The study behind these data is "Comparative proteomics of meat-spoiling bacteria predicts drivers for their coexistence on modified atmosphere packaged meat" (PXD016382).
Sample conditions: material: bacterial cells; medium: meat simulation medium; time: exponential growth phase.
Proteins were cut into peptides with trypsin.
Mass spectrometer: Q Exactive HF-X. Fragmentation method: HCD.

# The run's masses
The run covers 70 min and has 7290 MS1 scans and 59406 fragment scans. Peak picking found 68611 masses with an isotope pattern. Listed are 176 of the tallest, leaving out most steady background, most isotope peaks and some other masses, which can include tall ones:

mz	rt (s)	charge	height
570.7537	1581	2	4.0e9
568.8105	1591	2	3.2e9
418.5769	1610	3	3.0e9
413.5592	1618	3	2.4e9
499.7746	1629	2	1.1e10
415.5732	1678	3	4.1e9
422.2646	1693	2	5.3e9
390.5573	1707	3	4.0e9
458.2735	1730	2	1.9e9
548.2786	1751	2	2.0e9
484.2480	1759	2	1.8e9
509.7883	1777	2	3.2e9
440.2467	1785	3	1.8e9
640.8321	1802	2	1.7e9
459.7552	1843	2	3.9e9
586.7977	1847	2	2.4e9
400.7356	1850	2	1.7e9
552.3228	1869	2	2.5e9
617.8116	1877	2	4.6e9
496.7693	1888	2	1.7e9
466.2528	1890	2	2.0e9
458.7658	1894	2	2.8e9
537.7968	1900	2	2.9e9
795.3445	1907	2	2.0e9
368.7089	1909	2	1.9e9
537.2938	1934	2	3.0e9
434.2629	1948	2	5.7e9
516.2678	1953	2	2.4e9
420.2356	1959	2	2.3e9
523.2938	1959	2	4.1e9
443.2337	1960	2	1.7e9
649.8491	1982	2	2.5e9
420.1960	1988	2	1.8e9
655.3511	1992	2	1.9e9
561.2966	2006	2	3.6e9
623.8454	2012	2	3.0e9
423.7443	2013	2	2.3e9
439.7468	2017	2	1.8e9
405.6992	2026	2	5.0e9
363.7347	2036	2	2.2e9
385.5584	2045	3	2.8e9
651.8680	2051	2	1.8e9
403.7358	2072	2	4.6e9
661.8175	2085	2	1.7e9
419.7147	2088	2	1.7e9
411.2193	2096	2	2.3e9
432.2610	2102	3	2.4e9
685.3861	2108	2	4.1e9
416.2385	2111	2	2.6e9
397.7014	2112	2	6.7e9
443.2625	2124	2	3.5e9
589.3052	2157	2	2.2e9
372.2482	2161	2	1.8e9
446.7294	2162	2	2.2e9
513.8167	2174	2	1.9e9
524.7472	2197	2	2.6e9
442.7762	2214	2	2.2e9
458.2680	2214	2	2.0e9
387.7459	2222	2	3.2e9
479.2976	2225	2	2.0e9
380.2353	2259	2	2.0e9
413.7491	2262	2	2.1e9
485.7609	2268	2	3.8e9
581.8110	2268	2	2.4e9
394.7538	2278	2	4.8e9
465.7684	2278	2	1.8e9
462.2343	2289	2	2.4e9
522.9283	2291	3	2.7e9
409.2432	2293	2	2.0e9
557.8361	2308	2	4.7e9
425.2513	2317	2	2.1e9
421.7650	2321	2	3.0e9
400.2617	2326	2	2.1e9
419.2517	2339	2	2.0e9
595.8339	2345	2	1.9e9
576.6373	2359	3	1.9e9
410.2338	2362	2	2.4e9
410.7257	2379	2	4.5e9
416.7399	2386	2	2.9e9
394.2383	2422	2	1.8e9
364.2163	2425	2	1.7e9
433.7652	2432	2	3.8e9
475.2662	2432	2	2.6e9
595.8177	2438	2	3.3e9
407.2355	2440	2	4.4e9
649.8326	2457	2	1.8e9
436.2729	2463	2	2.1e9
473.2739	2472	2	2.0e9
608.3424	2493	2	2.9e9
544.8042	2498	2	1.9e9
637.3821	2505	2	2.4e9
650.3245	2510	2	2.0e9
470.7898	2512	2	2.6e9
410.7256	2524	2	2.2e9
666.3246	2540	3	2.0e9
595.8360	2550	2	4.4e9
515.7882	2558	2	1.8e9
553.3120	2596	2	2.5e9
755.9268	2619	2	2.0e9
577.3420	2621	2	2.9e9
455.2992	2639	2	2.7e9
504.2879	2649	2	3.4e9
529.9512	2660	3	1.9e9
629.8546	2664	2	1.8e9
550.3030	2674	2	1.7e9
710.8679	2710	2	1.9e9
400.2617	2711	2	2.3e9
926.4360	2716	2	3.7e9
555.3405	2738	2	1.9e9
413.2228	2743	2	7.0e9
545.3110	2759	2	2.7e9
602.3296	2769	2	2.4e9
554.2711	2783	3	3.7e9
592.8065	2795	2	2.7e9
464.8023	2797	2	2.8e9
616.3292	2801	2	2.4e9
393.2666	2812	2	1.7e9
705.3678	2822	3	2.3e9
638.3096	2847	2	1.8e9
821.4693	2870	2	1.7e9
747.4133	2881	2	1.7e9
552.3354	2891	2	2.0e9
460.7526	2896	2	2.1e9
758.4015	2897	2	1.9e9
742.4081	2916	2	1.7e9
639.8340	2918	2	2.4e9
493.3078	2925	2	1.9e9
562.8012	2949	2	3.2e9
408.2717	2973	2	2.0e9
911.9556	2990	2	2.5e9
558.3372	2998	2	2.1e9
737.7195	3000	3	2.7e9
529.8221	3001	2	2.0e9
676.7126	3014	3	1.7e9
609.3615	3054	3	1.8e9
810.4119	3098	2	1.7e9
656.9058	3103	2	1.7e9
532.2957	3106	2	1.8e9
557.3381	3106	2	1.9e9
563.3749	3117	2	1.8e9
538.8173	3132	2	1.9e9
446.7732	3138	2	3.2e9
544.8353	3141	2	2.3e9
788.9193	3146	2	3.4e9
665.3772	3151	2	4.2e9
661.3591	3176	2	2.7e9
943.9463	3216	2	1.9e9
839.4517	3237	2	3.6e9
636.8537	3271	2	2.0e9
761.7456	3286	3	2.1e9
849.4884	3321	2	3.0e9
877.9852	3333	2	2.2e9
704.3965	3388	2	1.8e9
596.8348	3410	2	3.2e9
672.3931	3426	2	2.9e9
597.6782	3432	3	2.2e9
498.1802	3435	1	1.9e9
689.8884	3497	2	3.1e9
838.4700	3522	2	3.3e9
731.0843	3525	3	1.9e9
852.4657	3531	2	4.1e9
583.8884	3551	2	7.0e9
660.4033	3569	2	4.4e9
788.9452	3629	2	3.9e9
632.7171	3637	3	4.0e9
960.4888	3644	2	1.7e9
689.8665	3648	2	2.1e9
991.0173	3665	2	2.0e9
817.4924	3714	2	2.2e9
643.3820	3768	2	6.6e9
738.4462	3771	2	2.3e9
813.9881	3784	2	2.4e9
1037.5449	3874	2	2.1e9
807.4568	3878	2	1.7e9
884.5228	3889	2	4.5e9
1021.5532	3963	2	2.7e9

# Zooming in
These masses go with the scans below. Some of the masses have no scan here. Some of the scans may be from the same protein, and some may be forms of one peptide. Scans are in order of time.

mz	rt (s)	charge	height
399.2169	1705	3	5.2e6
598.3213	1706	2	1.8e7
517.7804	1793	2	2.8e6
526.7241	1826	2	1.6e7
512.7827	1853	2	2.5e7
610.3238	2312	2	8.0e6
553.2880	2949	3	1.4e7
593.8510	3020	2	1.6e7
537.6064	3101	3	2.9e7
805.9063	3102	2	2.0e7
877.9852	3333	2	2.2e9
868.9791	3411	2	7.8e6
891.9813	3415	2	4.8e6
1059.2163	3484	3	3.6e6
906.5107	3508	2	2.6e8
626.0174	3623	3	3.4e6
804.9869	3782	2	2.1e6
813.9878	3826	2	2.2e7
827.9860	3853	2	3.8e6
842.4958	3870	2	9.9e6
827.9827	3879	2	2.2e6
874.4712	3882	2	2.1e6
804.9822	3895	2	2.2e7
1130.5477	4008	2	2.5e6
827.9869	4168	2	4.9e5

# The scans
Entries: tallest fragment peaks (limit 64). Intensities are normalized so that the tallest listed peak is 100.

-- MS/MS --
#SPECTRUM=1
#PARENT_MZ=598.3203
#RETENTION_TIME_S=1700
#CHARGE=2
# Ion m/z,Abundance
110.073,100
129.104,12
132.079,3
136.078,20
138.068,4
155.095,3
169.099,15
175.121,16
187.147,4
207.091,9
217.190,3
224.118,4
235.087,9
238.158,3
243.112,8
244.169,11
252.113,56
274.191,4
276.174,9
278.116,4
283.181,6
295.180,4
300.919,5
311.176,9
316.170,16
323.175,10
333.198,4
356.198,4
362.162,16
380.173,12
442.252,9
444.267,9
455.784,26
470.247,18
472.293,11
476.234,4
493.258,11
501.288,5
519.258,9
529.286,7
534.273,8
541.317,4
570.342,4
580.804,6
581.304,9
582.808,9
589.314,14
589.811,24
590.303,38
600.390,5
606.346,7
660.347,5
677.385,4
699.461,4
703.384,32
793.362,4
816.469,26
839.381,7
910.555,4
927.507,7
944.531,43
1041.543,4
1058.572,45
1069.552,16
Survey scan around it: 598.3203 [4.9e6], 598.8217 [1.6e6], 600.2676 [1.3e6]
Possible identities:
  HNQLLATNER - 99%
Source protein: ABC membrane transporter (ATP-binding protein) required for cytochrome bb' function (cydD, A0A2X0SF69)
Peak assignments:
y1+	175.121
y4+	519.258
y5+	590.303
y6+	703.384
y7+	816.469
y8+	944.531
y9+	1058.572
b2+	252.113
b3+	380.173
b4+	493.258
b5+	606.346
b6+	677.385
y8-NH3+	927.507
y9-NH3+	1041.543
b2-NH3+	235.087
b3-H2O+	362.162
b4-NH3+	476.234
a2+	224.118
p-H2O++	589.314
p-NH3++	589.811
int NQ	243.112
int NQL	356.198
immonium H	110.073

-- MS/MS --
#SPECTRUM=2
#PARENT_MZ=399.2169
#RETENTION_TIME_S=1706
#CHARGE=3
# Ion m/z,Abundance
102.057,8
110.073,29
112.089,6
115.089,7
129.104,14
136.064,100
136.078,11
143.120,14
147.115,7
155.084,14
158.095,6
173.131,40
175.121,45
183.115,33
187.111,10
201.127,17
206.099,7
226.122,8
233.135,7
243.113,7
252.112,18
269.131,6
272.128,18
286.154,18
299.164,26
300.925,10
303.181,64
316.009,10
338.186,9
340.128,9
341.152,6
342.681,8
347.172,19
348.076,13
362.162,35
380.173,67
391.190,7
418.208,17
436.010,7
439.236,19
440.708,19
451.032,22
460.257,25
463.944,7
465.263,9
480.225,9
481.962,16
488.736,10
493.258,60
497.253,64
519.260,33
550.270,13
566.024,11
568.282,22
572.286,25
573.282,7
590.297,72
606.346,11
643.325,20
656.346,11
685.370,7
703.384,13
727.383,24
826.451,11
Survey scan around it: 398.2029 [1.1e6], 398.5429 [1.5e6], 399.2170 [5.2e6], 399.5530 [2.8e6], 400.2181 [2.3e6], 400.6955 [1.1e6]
Same neutral mass as scan 1, at another charge and at about the same time. The peaks in common include scan 1's b2+, b3+, b4+, b5+, y1+, y4+, y5+ and y6+.
Possible identities:
  HNQLLATNER - 99%
Source protein: ABC membrane transporter (ATP-binding protein) required for cytochrome bb' function (cydD, A0A2X0SF69)
Peak assignments:
y1+	175.121
y3+	418.208
y4+	519.260
y5+	590.297
y6+	703.384
b2+	252.112
b3+	380.173
b4+	493.258
b5+	606.346
y1-NH3+	158.095
y2-H2O+	286.154
y5-H2O+	572.286
y6-H2O+	685.370
b3-H2O+	362.162
a4+	465.263
immonium E	102.057
immonium H	110.073
immonium R-NH3	112.089

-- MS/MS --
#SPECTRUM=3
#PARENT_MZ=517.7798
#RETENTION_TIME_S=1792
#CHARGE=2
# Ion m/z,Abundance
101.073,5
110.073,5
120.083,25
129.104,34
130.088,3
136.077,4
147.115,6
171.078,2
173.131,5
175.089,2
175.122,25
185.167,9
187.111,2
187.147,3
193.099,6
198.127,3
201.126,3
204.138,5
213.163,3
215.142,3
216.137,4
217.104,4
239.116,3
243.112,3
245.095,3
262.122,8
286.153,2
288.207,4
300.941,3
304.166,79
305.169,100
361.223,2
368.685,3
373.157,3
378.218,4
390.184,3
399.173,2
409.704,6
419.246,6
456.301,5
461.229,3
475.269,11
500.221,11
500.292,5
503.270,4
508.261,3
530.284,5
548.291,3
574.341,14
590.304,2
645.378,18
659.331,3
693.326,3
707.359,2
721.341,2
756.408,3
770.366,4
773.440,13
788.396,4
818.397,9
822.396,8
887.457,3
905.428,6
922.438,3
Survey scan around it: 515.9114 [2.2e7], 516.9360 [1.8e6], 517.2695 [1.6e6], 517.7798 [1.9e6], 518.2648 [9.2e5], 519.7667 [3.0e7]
Possible identities:
  FNQAVNSVR - 99%
Source protein: Alcohol dehydrogenase (adhP, A0A2X0PXZ1)
Peak assignments:
y1+	175.122
y3+	361.223
y4+	475.269
y5+	574.341
y6+	645.378
y7+	773.440
b2+	262.122
b3+	390.184
y7-NH3+	756.408
y7-H2O++	378.218
b2-NH3+	245.095
b3-NH3+	373.157
immonium Q	101.073
immonium F	120.083

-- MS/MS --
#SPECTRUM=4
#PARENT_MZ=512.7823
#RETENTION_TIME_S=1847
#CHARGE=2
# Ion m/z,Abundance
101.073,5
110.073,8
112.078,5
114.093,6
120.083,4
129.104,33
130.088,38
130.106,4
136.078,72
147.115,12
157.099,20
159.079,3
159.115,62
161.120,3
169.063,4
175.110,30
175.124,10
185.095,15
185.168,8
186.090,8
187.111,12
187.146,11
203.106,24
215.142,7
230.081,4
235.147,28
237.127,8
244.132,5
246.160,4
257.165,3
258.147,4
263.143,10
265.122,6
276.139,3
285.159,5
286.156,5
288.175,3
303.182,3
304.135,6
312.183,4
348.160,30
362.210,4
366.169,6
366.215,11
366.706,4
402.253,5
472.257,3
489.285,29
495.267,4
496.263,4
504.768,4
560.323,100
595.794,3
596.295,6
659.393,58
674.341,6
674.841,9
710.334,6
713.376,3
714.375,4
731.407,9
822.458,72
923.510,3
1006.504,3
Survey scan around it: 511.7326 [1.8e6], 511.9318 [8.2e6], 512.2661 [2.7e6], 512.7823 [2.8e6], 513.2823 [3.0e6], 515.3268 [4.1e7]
Possible identities:
  TTYVASVQR - 99%
Source protein: ABC membrane transporter (ATP-binding protein) required for cytochrome bb' function (cydD, A0A2X0SF69)
Peak assignments:
y1+	175.124
y2+	303.182
y3+	402.253
y4+	489.285
y5+	560.323
y6+	659.393
y7+	822.458
y8+	923.510
b2+	203.106
b3+	366.169
y2-NH3+	286.156
y4-NH3+	472.257
b2-H2O+	185.095
b3-H2O+	348.160
a2+	175.110
int AS	159.079
int SV-CO	159.115
int SV	187.111
int YV-CO	235.147
int TY-CO	237.127
int VAS	258.147
int YV	263.143
int TY	265.122
immonium Q	101.073
immonium Y	136.078

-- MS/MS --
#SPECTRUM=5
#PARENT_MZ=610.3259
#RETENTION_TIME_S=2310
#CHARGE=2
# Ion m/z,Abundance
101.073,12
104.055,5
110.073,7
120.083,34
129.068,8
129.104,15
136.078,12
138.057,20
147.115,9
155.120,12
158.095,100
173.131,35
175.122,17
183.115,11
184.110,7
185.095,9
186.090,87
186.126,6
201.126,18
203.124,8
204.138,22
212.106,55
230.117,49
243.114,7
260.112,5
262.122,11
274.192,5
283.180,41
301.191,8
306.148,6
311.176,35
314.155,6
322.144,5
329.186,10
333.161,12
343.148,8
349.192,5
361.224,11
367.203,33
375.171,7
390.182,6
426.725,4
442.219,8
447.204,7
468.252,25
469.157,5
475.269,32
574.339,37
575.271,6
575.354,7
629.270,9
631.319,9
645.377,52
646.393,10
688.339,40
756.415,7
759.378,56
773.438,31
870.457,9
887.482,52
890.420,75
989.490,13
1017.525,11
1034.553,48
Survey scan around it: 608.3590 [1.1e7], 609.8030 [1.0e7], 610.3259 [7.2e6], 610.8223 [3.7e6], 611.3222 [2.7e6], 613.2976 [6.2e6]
Possible identities:
  [Carbamidomethyl]-GAFNQAVNSVR - 40%
  something else - 60%
Source protein: Alcohol dehydrogenase (adhP, A0A2X0PXZ1), if the peptide is right
Peak assignments:
y1+	175.122
y2+	274.192
y3+	361.224
y4+	475.269
y5+	574.339
y6+	645.377
y7+	773.438
y8+	887.482
y9+	1034.553
b2+	186.090
b3+	333.161
b4+	447.204
b5+	575.271
y7-NH3+	756.415
y8-NH3+	870.457
y9-NH3+	1017.525
a2+	158.095
int NQ	243.114
int FN	262.122
int FNQ	390.182
immonium Q	101.073
immonium F	120.083

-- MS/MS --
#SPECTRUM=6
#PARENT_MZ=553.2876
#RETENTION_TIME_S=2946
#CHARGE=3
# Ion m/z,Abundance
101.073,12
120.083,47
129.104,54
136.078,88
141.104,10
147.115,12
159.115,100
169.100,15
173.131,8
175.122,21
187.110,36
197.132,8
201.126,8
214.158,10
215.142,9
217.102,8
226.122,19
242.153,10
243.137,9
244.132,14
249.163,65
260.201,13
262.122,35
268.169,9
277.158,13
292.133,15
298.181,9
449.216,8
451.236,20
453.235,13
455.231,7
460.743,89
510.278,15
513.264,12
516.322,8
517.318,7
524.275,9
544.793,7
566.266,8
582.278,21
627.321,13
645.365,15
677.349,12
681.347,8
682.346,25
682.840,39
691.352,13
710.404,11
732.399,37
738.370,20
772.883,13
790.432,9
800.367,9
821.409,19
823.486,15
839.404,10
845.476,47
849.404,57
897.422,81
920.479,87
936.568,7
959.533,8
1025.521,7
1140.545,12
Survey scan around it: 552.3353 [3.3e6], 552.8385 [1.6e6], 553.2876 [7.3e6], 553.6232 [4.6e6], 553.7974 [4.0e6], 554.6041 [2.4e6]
Possible identities:
  LYQLDKPSFDFER - 99%
Source protein: ABC membrane transporter (ATP-binding protein) required for cytochrome bb' function (cydD, A0A2X0SF69)
Peak assignments:
y1+	175.122
y3+	451.236
y3++	226.122
y4+	566.266
y6+	800.367
y7+	897.422
y7++	449.216
y8+	1025.521
y8++	513.264
y9+	1140.545
y10++	627.321
y11++	691.352
y12++	772.883
b2+	277.158
y11-H2O++	682.346
y11-NH3++	682.840
a2+	249.163
immonium Q	101.073
immonium F	120.083
immonium Y	136.078
Probable co-eluting peptide: FNLSEEIVR/2 at m/z 553.81, with b2+ 262.122, y4+ 516.322, y5+ 645.365, y6+ 732.399, y8+ 959.533

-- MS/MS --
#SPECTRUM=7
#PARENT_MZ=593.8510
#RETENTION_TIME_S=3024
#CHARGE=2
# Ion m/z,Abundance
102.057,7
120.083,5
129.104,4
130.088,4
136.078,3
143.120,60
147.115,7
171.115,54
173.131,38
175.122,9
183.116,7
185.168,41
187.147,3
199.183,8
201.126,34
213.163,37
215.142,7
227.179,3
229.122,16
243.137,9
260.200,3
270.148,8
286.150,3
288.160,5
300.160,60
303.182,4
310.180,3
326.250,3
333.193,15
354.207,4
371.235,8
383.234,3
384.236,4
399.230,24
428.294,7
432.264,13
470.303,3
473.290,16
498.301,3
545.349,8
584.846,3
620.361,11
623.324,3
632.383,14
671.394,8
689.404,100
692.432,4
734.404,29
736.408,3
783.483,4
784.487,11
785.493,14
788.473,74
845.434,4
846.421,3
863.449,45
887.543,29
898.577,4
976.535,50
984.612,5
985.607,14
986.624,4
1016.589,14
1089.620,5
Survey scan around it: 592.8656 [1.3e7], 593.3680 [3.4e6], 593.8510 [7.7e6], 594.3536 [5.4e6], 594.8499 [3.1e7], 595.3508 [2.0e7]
Possible identities:
  GIEVVGSLVGTR - 99%
Source protein: Alcohol dehydrogenase (adhP, A0A2X0PXZ1)
Peak assignments:
y1+	175.122
y3+	333.193
y4+	432.264
y5+	545.349
y6+	632.383
y7+	689.404
y8+	788.473
y9+	887.543
y10+	1016.589
b2+	171.115
b3+	300.160
b4+	399.230
b5+	498.301
y7-H2O+	671.394
a2+	143.120
a4+	371.235
a5+	470.303
p-H2O++	584.846
int SL-CO	173.131
int SL-H2O	183.116
int LV-CO	185.168
int SL	201.126
int LV	213.163
int IE-CO	215.142
int EV	229.122
int IE	243.137
immonium E	102.057

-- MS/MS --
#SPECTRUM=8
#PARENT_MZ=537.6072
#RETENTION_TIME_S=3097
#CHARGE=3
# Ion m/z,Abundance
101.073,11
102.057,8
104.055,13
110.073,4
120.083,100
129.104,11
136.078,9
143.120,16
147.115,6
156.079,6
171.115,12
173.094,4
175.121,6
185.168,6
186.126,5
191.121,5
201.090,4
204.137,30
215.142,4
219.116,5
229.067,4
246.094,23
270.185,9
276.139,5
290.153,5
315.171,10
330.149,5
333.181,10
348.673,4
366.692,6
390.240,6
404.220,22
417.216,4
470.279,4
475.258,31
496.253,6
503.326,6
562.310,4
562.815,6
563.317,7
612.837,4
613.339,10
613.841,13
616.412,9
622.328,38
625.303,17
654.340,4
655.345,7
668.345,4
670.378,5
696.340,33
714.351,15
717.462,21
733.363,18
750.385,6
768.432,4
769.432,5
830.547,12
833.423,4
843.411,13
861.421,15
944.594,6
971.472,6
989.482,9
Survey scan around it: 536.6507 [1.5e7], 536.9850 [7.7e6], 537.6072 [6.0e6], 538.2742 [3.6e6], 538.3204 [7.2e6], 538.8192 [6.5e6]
Possible identities:
  EDLREAFQFAAEGK - 99%
Source protein: Alcohol dehydrogenase (adhP, A0A2X0PXZ1)
Peak assignments:
y1+	147.115
y2+	204.137
y3+	333.181
y4+	404.220
y5+	475.258
y6+	622.328
y7+	750.385
b6+	714.351
b7+	861.421
b8+	989.482
y1-H2O+	129.104
y2-H2O+	186.126
y3-H2O+	315.171
y7-NH3+	733.363
y7-H2O++	366.692
b4-H2O+	496.253
b5-H2O+	625.303
b6-H2O+	696.340
b6-H2O++	348.673
b7-H2O+	843.411
b8-H2O+	971.472
a1+	102.057
a7+	833.423
int EA-CO	173.094
int AF-CO	191.121
int EA	201.090
int AF	219.116
int FQ	276.139
int FAA	290.153
int LREA	470.279
immonium Q	101.073
immonium F	120.083
Probable co-eluting peptide: MNITIISVGK/2 at m/z 538.32, with b2+ 246.094, y4+ 390.240, y5+ 503.326, y6+ 616.412, y7+ 717.462, y8+ 830.547, y9+ 944.594

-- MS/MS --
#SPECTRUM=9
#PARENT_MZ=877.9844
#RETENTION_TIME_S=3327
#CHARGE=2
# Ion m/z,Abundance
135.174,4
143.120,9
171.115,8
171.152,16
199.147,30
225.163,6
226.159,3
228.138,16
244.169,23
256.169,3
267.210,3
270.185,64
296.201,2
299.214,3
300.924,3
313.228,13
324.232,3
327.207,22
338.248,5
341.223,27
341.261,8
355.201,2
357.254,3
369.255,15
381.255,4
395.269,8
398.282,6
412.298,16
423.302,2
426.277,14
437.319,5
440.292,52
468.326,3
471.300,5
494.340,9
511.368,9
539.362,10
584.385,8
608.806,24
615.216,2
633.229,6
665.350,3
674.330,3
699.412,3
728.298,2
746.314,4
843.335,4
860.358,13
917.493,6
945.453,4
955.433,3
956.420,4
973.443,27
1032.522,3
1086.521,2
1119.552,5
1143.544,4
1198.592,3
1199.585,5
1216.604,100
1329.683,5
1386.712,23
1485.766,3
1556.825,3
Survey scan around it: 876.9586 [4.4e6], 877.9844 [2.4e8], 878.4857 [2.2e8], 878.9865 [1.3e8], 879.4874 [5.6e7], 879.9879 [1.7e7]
Possible identities:
  VVAVGLPSDSMDLNIPK - 99%
Source protein: Alcohol dehydrogenase (adhP, A0A2X0PXZ1)
Peak assignments:
y2+	244.169
y3+	357.254
y4+	471.300
y5+	584.385
y6+	699.412
y8+	917.493
y9+	1032.522
y10+	1119.552
y11+	1216.604
y11++	608.806
y12+	1329.683
y12++	665.350
y13+	1386.712
y15+	1556.825
b2+	199.147
b3+	270.185
b4+	369.255
b5+	426.277
b6+	539.362
y2-H2O+	226.159
y11-H2O+	1198.592
y11-NH3+	1199.585
a2+	171.152
a4+	341.261
a5+	398.282
a6+	511.368
int VA-CO	143.120
int VA	171.115
int LN	228.138
int VAVG	327.207
int LNI	341.223
int GLPS	355.201
int PSDSMD	633.229

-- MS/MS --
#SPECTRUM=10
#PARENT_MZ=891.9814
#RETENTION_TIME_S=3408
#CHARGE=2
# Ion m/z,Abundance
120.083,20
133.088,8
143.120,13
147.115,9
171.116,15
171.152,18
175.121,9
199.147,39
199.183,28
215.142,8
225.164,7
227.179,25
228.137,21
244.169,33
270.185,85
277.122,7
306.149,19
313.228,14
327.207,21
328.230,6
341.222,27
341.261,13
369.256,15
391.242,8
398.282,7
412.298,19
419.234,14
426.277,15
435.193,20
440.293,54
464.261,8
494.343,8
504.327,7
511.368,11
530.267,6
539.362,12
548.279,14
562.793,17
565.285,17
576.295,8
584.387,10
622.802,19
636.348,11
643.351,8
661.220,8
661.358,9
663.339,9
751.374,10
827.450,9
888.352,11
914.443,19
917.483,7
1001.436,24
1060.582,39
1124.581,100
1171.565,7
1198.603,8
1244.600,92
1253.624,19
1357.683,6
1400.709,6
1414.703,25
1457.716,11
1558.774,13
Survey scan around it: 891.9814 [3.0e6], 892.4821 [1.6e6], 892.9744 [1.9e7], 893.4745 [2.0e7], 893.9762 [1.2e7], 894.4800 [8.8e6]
Compared with scan 9, the neutral mass is about 27.99 Da heavier. Shared peaks include scan 9's b2+, b3+, b4+, b5+, b6+, y2+, y5+ and y8+. Moved by the same mass, divided by the ion's charge: that scan's y11+ to 1244.600, y11++ to 622.802, y12+ to 1357.683, y13+ to 1414.703.
Possible identities:
  VVAVGLPS[Formyl]DSMDLNIPK - 80%
  something else - 20%
Source protein: Alcohol dehydrogenase (adhP, A0A2X0PXZ1), if the peptide is right
Peak assignments:
y1+	147.115
y2+	244.169
y5+	584.387
y8+	917.483
y11+	1244.600
y11++	622.802
y12+	1357.683
y13+	1414.703
b2+	199.147
b3+	270.185
b4+	369.256
b5+	426.277
b6+	539.362
a2+	171.152
a4+	341.261
a5+	398.282
a6+	511.368
int AVG	228.137
int VAVG	327.207
int LNI	341.222
int PS[Formyl]DSMD	661.220

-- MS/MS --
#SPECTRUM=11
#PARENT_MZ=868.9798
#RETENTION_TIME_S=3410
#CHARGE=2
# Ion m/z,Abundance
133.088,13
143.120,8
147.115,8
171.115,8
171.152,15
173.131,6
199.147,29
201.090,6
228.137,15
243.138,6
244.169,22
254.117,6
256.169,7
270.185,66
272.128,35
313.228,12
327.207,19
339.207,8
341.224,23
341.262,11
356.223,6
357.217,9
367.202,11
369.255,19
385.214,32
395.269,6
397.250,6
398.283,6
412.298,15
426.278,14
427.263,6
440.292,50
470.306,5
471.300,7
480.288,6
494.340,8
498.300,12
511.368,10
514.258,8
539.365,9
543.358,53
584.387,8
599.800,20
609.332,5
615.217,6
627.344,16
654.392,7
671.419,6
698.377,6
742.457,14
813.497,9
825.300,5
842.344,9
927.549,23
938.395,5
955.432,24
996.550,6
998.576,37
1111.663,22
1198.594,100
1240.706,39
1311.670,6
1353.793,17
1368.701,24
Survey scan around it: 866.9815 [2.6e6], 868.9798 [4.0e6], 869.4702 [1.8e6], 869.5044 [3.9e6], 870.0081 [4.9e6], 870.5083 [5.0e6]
Possible identities:
  VVAVGLPSD[Dehydrated]SMDLNIPK - 30%
  VVAVGLPSDSMD[Dehydrated]LNIPK - 25%
  VVAVGLPS[Dehydrated]DSMDLNIPK - 15%
  VVAVGLPSDS[Dehydrated]MDLNIPK - 15%
Positional isomers that this scan does not fully resolve.
Source protein: Alcohol dehydrogenase (adhP, A0A2X0PXZ1)
Peak assignments (top candidate):
y1+	147.115
y2+	244.169
y4+	471.300
y5+	584.387
y11+	1198.594
y11++	599.800
y12+	1311.670
y13+	1368.701
b2+	199.147
b3+	270.185
b4+	369.255
b5+	426.278
b6+	539.365
a2+	171.152
a4+	341.262
a5+	398.283
a6+	511.368
int AVG	228.137
int VAVG	327.207
int LNI	341.224
int PSD[Dehydrated]SMD	615.217

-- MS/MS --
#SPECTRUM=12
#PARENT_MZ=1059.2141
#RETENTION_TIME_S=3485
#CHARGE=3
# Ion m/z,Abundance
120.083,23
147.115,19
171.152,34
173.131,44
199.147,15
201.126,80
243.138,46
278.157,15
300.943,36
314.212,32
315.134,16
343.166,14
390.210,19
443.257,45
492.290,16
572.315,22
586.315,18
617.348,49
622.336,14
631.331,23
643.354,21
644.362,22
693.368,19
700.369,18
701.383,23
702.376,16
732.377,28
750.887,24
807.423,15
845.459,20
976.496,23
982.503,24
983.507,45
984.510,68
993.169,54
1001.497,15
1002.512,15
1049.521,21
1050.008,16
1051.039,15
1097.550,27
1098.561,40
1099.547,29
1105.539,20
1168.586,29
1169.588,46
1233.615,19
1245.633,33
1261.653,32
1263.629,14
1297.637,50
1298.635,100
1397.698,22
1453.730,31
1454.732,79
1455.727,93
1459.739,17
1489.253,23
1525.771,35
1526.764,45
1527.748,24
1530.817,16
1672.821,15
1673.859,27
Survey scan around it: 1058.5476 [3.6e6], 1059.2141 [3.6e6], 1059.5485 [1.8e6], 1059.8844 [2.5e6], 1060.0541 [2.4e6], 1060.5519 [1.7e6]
Possible identities:
  VVPIVHNRPIEDVN[Deamidated]DIMQEMIDGTINGR - 35%
  VVPIVHN[Deamidated]RPIEDVNDIMQEMIDGTINGR - 15%
  something else - 50%
Positional isomers that this scan does not fully resolve.
Source protein: Alcohol dehydrogenase (adhP, A0A2X0PXZ1), if the peptide is right
Peak assignments (top candidate):
y6+	617.348
y7+	732.377
y8+	845.459
y9+	976.496
y10+	1105.539
y11+	1233.615
y26++	1489.253
y26+++	993.169
b2+	199.147
y13-H2O+	1459.739
b6-H2O++	314.212
a2+	171.152

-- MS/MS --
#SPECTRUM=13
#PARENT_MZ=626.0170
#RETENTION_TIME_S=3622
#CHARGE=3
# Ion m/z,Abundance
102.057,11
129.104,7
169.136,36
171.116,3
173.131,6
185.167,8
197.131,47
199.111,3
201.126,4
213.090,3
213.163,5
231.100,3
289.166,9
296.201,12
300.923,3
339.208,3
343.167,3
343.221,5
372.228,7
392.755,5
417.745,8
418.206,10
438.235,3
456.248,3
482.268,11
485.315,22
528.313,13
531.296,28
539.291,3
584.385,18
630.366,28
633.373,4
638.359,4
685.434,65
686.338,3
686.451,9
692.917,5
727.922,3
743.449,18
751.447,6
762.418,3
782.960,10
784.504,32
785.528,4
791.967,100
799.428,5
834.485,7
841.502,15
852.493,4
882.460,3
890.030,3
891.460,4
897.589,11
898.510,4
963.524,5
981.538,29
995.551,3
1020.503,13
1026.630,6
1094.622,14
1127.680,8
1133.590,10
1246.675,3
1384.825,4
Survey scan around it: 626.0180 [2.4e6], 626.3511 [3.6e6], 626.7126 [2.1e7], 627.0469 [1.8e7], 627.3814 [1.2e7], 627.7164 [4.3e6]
Possible identities:
  KYDLLEEELLVIENR - 99%
Source protein: ABC membrane transporter (ATP-binding protein) required for cytochrome bb' function (cydD, A0A2X0SF69)
Peak assignments:
y2+	289.166
y3+	418.206
y4+	531.296
y5+	630.366
y6+	743.449
y6++	372.228
b5+	633.373
b6+	762.418
b7+	891.460
b8+	1020.503
b9+	1133.590
b10+	1246.675
immonium E	102.057

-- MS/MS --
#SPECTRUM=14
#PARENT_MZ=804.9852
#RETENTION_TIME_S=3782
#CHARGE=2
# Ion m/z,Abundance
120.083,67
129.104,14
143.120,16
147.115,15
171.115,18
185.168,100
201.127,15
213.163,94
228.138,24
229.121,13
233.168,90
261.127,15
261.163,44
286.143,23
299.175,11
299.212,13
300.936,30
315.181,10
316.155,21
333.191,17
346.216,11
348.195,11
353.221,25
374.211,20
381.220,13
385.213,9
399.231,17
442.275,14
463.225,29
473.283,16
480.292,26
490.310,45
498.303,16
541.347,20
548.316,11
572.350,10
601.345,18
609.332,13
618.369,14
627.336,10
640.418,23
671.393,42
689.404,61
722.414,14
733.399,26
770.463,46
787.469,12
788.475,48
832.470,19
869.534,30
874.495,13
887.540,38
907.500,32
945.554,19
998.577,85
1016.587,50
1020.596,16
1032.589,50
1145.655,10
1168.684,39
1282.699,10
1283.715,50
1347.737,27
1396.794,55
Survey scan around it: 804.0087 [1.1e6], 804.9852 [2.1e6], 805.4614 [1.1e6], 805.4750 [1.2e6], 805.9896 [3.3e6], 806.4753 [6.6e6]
Possible identities: not identified

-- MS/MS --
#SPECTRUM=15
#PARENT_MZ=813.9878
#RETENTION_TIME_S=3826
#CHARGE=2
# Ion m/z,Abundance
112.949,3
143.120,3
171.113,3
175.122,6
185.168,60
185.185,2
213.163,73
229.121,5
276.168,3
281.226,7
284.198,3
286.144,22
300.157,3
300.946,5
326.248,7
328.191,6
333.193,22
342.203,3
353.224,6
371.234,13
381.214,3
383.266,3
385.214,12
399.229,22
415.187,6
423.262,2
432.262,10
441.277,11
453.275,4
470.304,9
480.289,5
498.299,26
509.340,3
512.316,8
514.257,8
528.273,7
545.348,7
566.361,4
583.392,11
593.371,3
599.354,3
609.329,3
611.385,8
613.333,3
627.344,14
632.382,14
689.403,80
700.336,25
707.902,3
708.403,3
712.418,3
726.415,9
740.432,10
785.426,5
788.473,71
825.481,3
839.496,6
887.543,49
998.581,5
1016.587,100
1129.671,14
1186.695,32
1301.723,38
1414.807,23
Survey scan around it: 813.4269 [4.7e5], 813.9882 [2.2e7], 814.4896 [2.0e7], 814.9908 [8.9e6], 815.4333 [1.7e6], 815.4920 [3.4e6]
Against scan 7, the neutral mass is about 440.27 Da heavier. Shared peaks include that scan's y3+, y4+, y5+, y6+, y7+, y8+, y9+ and y10+. Moved by the same mass: scan 7's b2+ to 611.385 (b6+ here), b3+ to 740.432 (b7+ here), b4+ to 839.496 (b8+ here).
Possible identities:
  LVLDGIEVVGSLVGTR - 99%
Source protein: Alcohol dehydrogenase (adhP, A0A2X0PXZ1)
Peak assignments:
y1+	175.122
y2+	276.168
y3+	333.193
y4+	432.262
y5+	545.348
y6+	632.382
y7+	689.403
y8+	788.473
y9+	887.543
y10+	1016.587
y11+	1129.671
y12+	1186.695
y13+	1301.723
y14+	1414.807
y14++	707.902
b2+	213.163
b3+	326.248
b4+	441.277
b5+	498.299
b6+	611.385
b7+	740.432
b8+	839.496
y10-H2O+	998.581
b4-H2O+	423.262
b5-H2O+	480.289
b6-H2O+	593.371
a2+	185.168
a5+	470.304
a6+	583.392
int LD	229.121
int LDG	286.144
int VLD	328.191
int LVGT	371.234
int VLDG	385.214
int LDGI	399.229
int DGIE	415.187
y14++ isotope	708.403

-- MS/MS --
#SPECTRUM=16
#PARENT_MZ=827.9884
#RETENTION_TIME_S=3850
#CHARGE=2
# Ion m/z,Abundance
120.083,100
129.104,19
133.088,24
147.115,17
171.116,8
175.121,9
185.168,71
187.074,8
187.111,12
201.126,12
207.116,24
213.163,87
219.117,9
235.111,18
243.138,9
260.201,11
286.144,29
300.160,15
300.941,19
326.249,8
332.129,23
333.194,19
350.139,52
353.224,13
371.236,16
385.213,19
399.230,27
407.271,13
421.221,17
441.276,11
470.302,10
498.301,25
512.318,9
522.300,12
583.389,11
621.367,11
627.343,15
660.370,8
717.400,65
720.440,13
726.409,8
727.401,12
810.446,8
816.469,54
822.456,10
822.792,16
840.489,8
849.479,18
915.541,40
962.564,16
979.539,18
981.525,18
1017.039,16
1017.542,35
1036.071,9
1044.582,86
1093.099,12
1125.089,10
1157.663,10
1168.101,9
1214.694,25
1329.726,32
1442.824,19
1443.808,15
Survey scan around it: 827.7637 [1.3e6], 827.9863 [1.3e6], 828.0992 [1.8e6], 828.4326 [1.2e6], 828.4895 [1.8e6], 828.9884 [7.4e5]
Relative to scan 15, this peptide measures about 28.00 Da heavier. Shared peaks include scan 15's b2+, b3+, b4+, b5+, y1+ and y3+. Shifted by that mass: scan 15's y6+ to 660.370, y7+ to 717.400, y8+ to 816.469, y9+ to 915.541, y10+ to 1044.582.
Possible identities:
  LVLDGIEVVGS[Formyl]LVGTR - 85%
  something else - 15%
Source protein: Alcohol dehydrogenase (adhP, A0A2X0PXZ1)
Peak assignments:
y1+	175.121
y3+	333.194
y6+	660.370
y7+	717.400
y8+	816.469
y9+	915.541
y10+	1044.582
y11+	1157.663
y12+	1214.694
y13+	1329.726
b2+	213.163
b3+	326.249
b4+	441.276
b5+	498.301
a2+	185.168
a5+	470.302
int LDG	286.144
int GIE	300.160
int LVGT	371.236
int VLDG	385.213
int LDGI	399.230

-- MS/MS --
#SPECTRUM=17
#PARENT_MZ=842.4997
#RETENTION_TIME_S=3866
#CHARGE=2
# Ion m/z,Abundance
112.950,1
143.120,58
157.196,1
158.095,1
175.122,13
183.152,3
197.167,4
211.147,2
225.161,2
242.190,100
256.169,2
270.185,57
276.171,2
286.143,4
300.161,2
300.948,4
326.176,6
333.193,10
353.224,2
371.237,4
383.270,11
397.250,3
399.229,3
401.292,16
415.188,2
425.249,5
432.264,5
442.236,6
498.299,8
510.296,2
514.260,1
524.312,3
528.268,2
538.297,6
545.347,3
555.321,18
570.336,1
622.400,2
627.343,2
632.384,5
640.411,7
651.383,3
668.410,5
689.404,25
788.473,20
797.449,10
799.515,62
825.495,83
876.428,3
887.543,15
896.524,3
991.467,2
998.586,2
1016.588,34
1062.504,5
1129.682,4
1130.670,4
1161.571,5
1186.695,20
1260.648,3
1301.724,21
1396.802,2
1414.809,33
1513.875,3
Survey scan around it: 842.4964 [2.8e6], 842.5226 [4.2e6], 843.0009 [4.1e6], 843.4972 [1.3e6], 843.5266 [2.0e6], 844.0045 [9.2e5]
Relative to scan 15, this peptide measures about 57.02 Da heavier. Recurring here: that scan's y7+, y8+, y9+, y10+, y11+, y12+, y13+ and y14+. Moved by the same mass: that scan's b2+ to 270.185, b3+ to 383.270, b4+ to 498.299, b5+ to 555.321, b6+ to 668.410.
Possible identities:
  [Carbamidomethyl]-LVLDGIEVVGSLVGTR - 80%
  something else - 20%
Source protein: Alcohol dehydrogenase (adhP, A0A2X0PXZ1), if the peptide is right
Peak assignments:
y1+	175.122
y2+	276.171
y3+	333.193
y4+	432.264
y5+	545.347
y6+	632.384
y7+	689.404
y8+	788.473
y9+	887.543
y10+	1016.588
y11+	1129.682
y12+	1186.695
y13+	1301.724
y14+	1414.809
y15+	1513.875
b2+	270.185
b3+	383.270
b4+	498.299
b5+	555.321
b6+	668.410
b7+	797.449
b8+	896.524
y1-NH3+	158.095
y14-H2O+	1396.802
a1+	143.120
a2+	242.190
a6+	640.411
int VVG	256.169
int LDG	286.143
int GIE	300.161
int LVGT	371.237
int LDGI	399.229
int DGIE	415.188

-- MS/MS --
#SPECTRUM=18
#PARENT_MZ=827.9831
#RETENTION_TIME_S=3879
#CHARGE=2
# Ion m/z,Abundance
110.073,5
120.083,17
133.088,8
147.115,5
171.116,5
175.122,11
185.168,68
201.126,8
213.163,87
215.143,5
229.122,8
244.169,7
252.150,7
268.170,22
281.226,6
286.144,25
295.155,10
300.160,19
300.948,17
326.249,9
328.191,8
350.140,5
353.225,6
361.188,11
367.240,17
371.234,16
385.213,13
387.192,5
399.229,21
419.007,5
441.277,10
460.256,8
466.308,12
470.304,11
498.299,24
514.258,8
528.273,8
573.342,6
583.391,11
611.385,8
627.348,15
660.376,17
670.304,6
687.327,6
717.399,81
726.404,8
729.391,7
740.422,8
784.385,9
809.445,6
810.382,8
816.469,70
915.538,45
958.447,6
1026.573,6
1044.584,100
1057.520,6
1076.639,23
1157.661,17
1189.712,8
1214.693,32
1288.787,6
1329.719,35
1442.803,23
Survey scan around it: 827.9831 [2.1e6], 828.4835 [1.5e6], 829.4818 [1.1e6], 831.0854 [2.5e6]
The same precursor as scan 16 and at about the same time. A modification may sit on another residue here, which would move the fragments between the two sites. The peaks in common include scan 16's y6+, y7+, y8+, y9+, y10+, y11+, y12+ and y13+.
Possible identities:
  LVLDGIEVVGSLVGT[Formyl]R - 85%
  something else - 15%
Source protein: Alcohol dehydrogenase (adhP, A0A2X0PXZ1)
Peak assignments:
y1+	175.122
y3+	361.188
y4+	460.256
y5+	573.342
y6+	660.376
y7+	717.399
y8+	816.469
y9+	915.538
y10+	1044.584
y11+	1157.661
y12+	1214.693
y13+	1329.719
y14+	1442.803
b2+	213.163
b3+	326.249
b4+	441.277
b5+	498.299
b6+	611.385
b7+	740.422
y10-H2O+	1026.573
a2+	185.168
a5+	470.304
a6+	583.391
int GI	171.116
int SL	201.126
int LD	229.122
int LDG	286.144
int GIE	300.160
int VLD	328.191
int VLDG	385.213
int LDGI	399.229

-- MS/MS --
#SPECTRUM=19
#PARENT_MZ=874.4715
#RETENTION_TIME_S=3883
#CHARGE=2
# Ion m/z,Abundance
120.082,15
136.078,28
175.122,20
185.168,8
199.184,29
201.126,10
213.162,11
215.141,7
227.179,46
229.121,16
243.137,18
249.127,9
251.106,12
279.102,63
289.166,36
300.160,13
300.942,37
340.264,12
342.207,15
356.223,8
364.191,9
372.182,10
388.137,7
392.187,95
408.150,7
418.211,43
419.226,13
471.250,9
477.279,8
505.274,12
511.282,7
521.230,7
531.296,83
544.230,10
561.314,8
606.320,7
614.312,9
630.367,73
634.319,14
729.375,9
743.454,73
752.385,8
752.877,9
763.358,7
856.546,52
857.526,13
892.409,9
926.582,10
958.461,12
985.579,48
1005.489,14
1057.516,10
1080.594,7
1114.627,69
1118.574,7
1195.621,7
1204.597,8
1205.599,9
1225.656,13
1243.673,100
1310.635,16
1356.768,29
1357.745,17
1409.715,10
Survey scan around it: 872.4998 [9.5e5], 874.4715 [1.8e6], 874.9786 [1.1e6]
Compared with scan 13, this peptide measures about 128.10 Da lighter. Recurring here: scan 13's y2+, y3+, y4+, y5+ and y6+. Moved by the same mass: that scan's b5+ to 505.274 (b4+ here), b6+ to 634.319 (b5+ here), b7+ to 763.358 (b6+ here), b8+ to 892.409 (b7+ here), b9+ to 1005.489 (b8+ here).
Possible identities:
  YDLLEEELLVIENR - 99%
Source protein: ABC membrane transporter (ATP-binding protein) required for cytochrome bb' function (cydD, A0A2X0SF69)
Peak assignments:
y1+	175.122
y2+	289.166
y3+	418.211
y4+	531.296
y5+	630.367
y6+	743.454
y7+	856.546
y8+	985.579
y9+	1114.627
y10+	1243.673
y11+	1356.768
b2+	279.102
b3+	392.187
b4+	505.274
b5+	634.319
b6+	763.358
b7+	892.409
b8+	1005.489
b9+	1118.574
y10-H2O+	1225.656
a2+	251.106
a3+	364.191
a4+	477.279
a5+	606.320
int LV-CO	185.168
int LL-CO	199.184
int DL-CO	201.126
int LV	213.162
int LE-CO	215.141
int LL	227.179
int DL	229.121
int LE	243.137
int DLL	342.207
int LLE	356.223
int LEE	372.182
int DLLE	471.250
immonium Y	136.078

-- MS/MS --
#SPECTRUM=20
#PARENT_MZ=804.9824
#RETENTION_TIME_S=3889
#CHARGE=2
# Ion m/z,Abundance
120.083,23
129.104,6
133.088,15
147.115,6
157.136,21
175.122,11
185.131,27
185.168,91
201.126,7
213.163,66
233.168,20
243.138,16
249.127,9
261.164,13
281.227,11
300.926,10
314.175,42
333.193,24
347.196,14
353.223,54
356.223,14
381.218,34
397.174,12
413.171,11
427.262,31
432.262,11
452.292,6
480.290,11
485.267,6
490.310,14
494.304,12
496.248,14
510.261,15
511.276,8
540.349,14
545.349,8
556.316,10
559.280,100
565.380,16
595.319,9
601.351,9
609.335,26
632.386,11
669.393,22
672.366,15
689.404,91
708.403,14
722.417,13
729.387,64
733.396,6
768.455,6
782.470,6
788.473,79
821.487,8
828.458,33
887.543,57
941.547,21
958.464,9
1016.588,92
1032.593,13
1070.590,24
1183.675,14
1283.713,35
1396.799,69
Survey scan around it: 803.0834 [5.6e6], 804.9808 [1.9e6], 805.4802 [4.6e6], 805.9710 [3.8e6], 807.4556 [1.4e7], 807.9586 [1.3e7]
Compared with scan 15, the neutral mass is about 18.01 Da lighter. Shared peaks include scan 15's y3+, y4+, y5+, y6+, y7+, y8+, y9+ and y10+. Shifted by that mass: scan 15's b5+ to 480.290, b7+ to 722.417, b8+ to 821.487, y13+ to 1283.713, y14+ to 1396.799.
Possible identities:
  LVLD[Dehydrated]GIEVVGSLVGTR - 85%
  something else - 15%
Source protein: Alcohol dehydrogenase (adhP, A0A2X0PXZ1)
Peak assignments:
y1+	175.122
y3+	333.193
y4+	432.262
y5+	545.349
y6+	632.386
y7+	689.404
y8+	788.473
y9+	887.543
y10+	1016.588
y13+	1283.713
y14+	1396.799
b2+	213.163
b5+	480.290
b7+	722.417
b8+	821.487
a2+	185.168
a5+	452.292
int SL	201.126
int IE	243.138
int LD[Dehydrated]GI	381.218
int D[Dehydrated]GIE	397.174

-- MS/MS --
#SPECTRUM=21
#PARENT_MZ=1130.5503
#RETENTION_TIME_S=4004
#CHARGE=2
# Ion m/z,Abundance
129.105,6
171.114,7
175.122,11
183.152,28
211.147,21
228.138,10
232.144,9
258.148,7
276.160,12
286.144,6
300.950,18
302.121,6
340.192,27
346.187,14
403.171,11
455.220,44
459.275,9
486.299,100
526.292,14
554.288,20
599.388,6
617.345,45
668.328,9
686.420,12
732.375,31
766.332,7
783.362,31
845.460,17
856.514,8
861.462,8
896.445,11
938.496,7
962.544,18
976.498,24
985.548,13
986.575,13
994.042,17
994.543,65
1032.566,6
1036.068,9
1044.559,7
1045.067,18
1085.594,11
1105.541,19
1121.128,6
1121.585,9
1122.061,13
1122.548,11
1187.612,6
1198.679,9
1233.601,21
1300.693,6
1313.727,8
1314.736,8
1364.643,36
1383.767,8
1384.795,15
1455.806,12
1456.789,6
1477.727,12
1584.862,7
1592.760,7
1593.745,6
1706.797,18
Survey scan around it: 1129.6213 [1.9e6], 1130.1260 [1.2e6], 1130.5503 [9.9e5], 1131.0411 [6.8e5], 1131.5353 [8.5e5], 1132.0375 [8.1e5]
Possible identities:
  PIEDVNDIMQEMIDGTINGR - 99%
Source protein: Alcohol dehydrogenase (adhP, A0A2X0PXZ1)
Peak assignments:
y1+	175.122
y2+	232.144
y3+	346.187
y4+	459.275
y6+	617.345
y7+	732.375
y8+	845.460
y9+	976.498
y10+	1105.541
y11+	1233.601
y12+	1364.643
y13+	1477.727
y14+	1592.760
y15+	1706.797
b2+	211.147
b3+	340.192
b4+	455.220
b5+	554.288
b6+	668.328
b7+	783.362
b8+	896.445
b7-NH3+	766.332
a2+	183.152
a5+	526.292
int IN	228.138
int IDG	286.144

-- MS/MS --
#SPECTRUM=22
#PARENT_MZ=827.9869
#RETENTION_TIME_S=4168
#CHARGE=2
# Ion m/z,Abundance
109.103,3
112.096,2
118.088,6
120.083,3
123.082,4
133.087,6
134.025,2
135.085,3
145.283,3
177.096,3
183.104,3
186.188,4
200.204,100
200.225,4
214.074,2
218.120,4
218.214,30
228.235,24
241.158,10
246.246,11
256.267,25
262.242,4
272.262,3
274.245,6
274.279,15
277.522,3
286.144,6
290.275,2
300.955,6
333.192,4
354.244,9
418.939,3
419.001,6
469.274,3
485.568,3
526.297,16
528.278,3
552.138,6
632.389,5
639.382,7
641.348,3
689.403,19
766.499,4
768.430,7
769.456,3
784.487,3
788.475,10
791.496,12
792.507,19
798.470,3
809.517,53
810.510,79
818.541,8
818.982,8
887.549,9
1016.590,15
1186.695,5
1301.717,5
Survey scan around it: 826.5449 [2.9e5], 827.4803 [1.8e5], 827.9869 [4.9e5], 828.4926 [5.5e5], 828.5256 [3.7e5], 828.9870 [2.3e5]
Against scan 15, the neutral mass is about 28.00 Da heavier. Shared peaks include that scan's y3+, y6+, y7+, y8+, y9+, y10+, y12+ and y13+. Moved by the same mass: scan 15's b2+ to 241.158, b3+ to 354.244, b4+ to 469.274, b5+ to 526.297, b6+ to 639.382.
Possible identities:
  [Formyl]-LVLDGIEVVGSLVGTR - 90%
Source protein: Alcohol dehydrogenase (adhP, A0A2X0PXZ1)
Peak assignments:
y3+	333.192
y6+	632.389
y7+	689.403
y8+	788.475
y9+	887.549
y10+	1016.590
y12+	1186.695
y13+	1301.717
b2+	241.158
b3+	354.244
b4+	469.274
b5+	526.297
b6+	639.382
b7+	768.430
p-H2O++	818.982

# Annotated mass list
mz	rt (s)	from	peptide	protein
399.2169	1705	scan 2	HNQLLATNER	cydD
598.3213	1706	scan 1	HNQLLATNER	cydD
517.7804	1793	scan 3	FNQAVNSVR	adhP
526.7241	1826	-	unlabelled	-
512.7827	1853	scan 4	TTYVASVQR	cydD
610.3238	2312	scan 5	[Carbamidomethyl]-GAFNQAVNSVR (only a guess)	adhP, if the peptide is right
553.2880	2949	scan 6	LYQLDKPSFDFER	cydD
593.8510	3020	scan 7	GIEVVGSLVGTR	adhP
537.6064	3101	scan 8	EDLREAFQFAAEGK	adhP
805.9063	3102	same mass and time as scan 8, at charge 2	EDLREAFQFAAEGK	adhP
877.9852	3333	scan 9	VVAVGLPSDSMDLNIPK	adhP
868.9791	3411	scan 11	VVAVGLPSD[Dehydrated]SMDLNIPK (site uncertain)	adhP
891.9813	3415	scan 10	VVAVGLPS[Formyl]DSMDLNIPK (uncertain)	adhP, if the peptide is right
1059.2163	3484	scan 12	VVPIVHNRPIEDVN[Deamidated]DIMQEMIDGTINGR (only a guess)	adhP, if the peptide is right
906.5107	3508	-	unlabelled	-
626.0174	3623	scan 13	KYDLLEEELLVIENR	cydD
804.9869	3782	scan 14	unlabelled	-
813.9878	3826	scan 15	LVLDGIEVVGSLVGTR	adhP
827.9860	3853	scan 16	LVLDGIEVVGS[Formyl]LVGTR	adhP
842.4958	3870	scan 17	[Carbamidomethyl]-LVLDGIEVVGSLVGTR (uncertain)	adhP, if the peptide is right
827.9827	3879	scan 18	LVLDGIEVVGSLVGT[Formyl]R	adhP
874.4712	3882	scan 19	YDLLEEELLVIENR	cydD
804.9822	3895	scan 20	LVLD[Dehydrated]GIEVVGSLVGTR	adhP
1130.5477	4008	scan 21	PIEDVNDIMQEMIDGTINGR	adhP
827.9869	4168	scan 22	[Formyl]-LVLDGIEVVGSLVGTR	adhP

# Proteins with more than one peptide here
- Scans 1, 2, 4, 6, 13 and 19: 5 peptides of ABC membrane transporter (ATP-binding protein) required for cytochrome bb' function (cydD, A0A2X0SF69). These scans cover residues 222-236, 302-310, 559-568 and 572-584 of its 584 residues.
- Scans 3, 7, 8, 9, 11, 15, 16, 18, 20, 21 and 22: 6 peptides of Alcohol dehydrogenase (adhP, A0A2X0PXZ1). These scans cover residues 244-252, 257-303 and 312-331 of its 338 residues. Scans 5, 10, 12 and 17 may belong here too.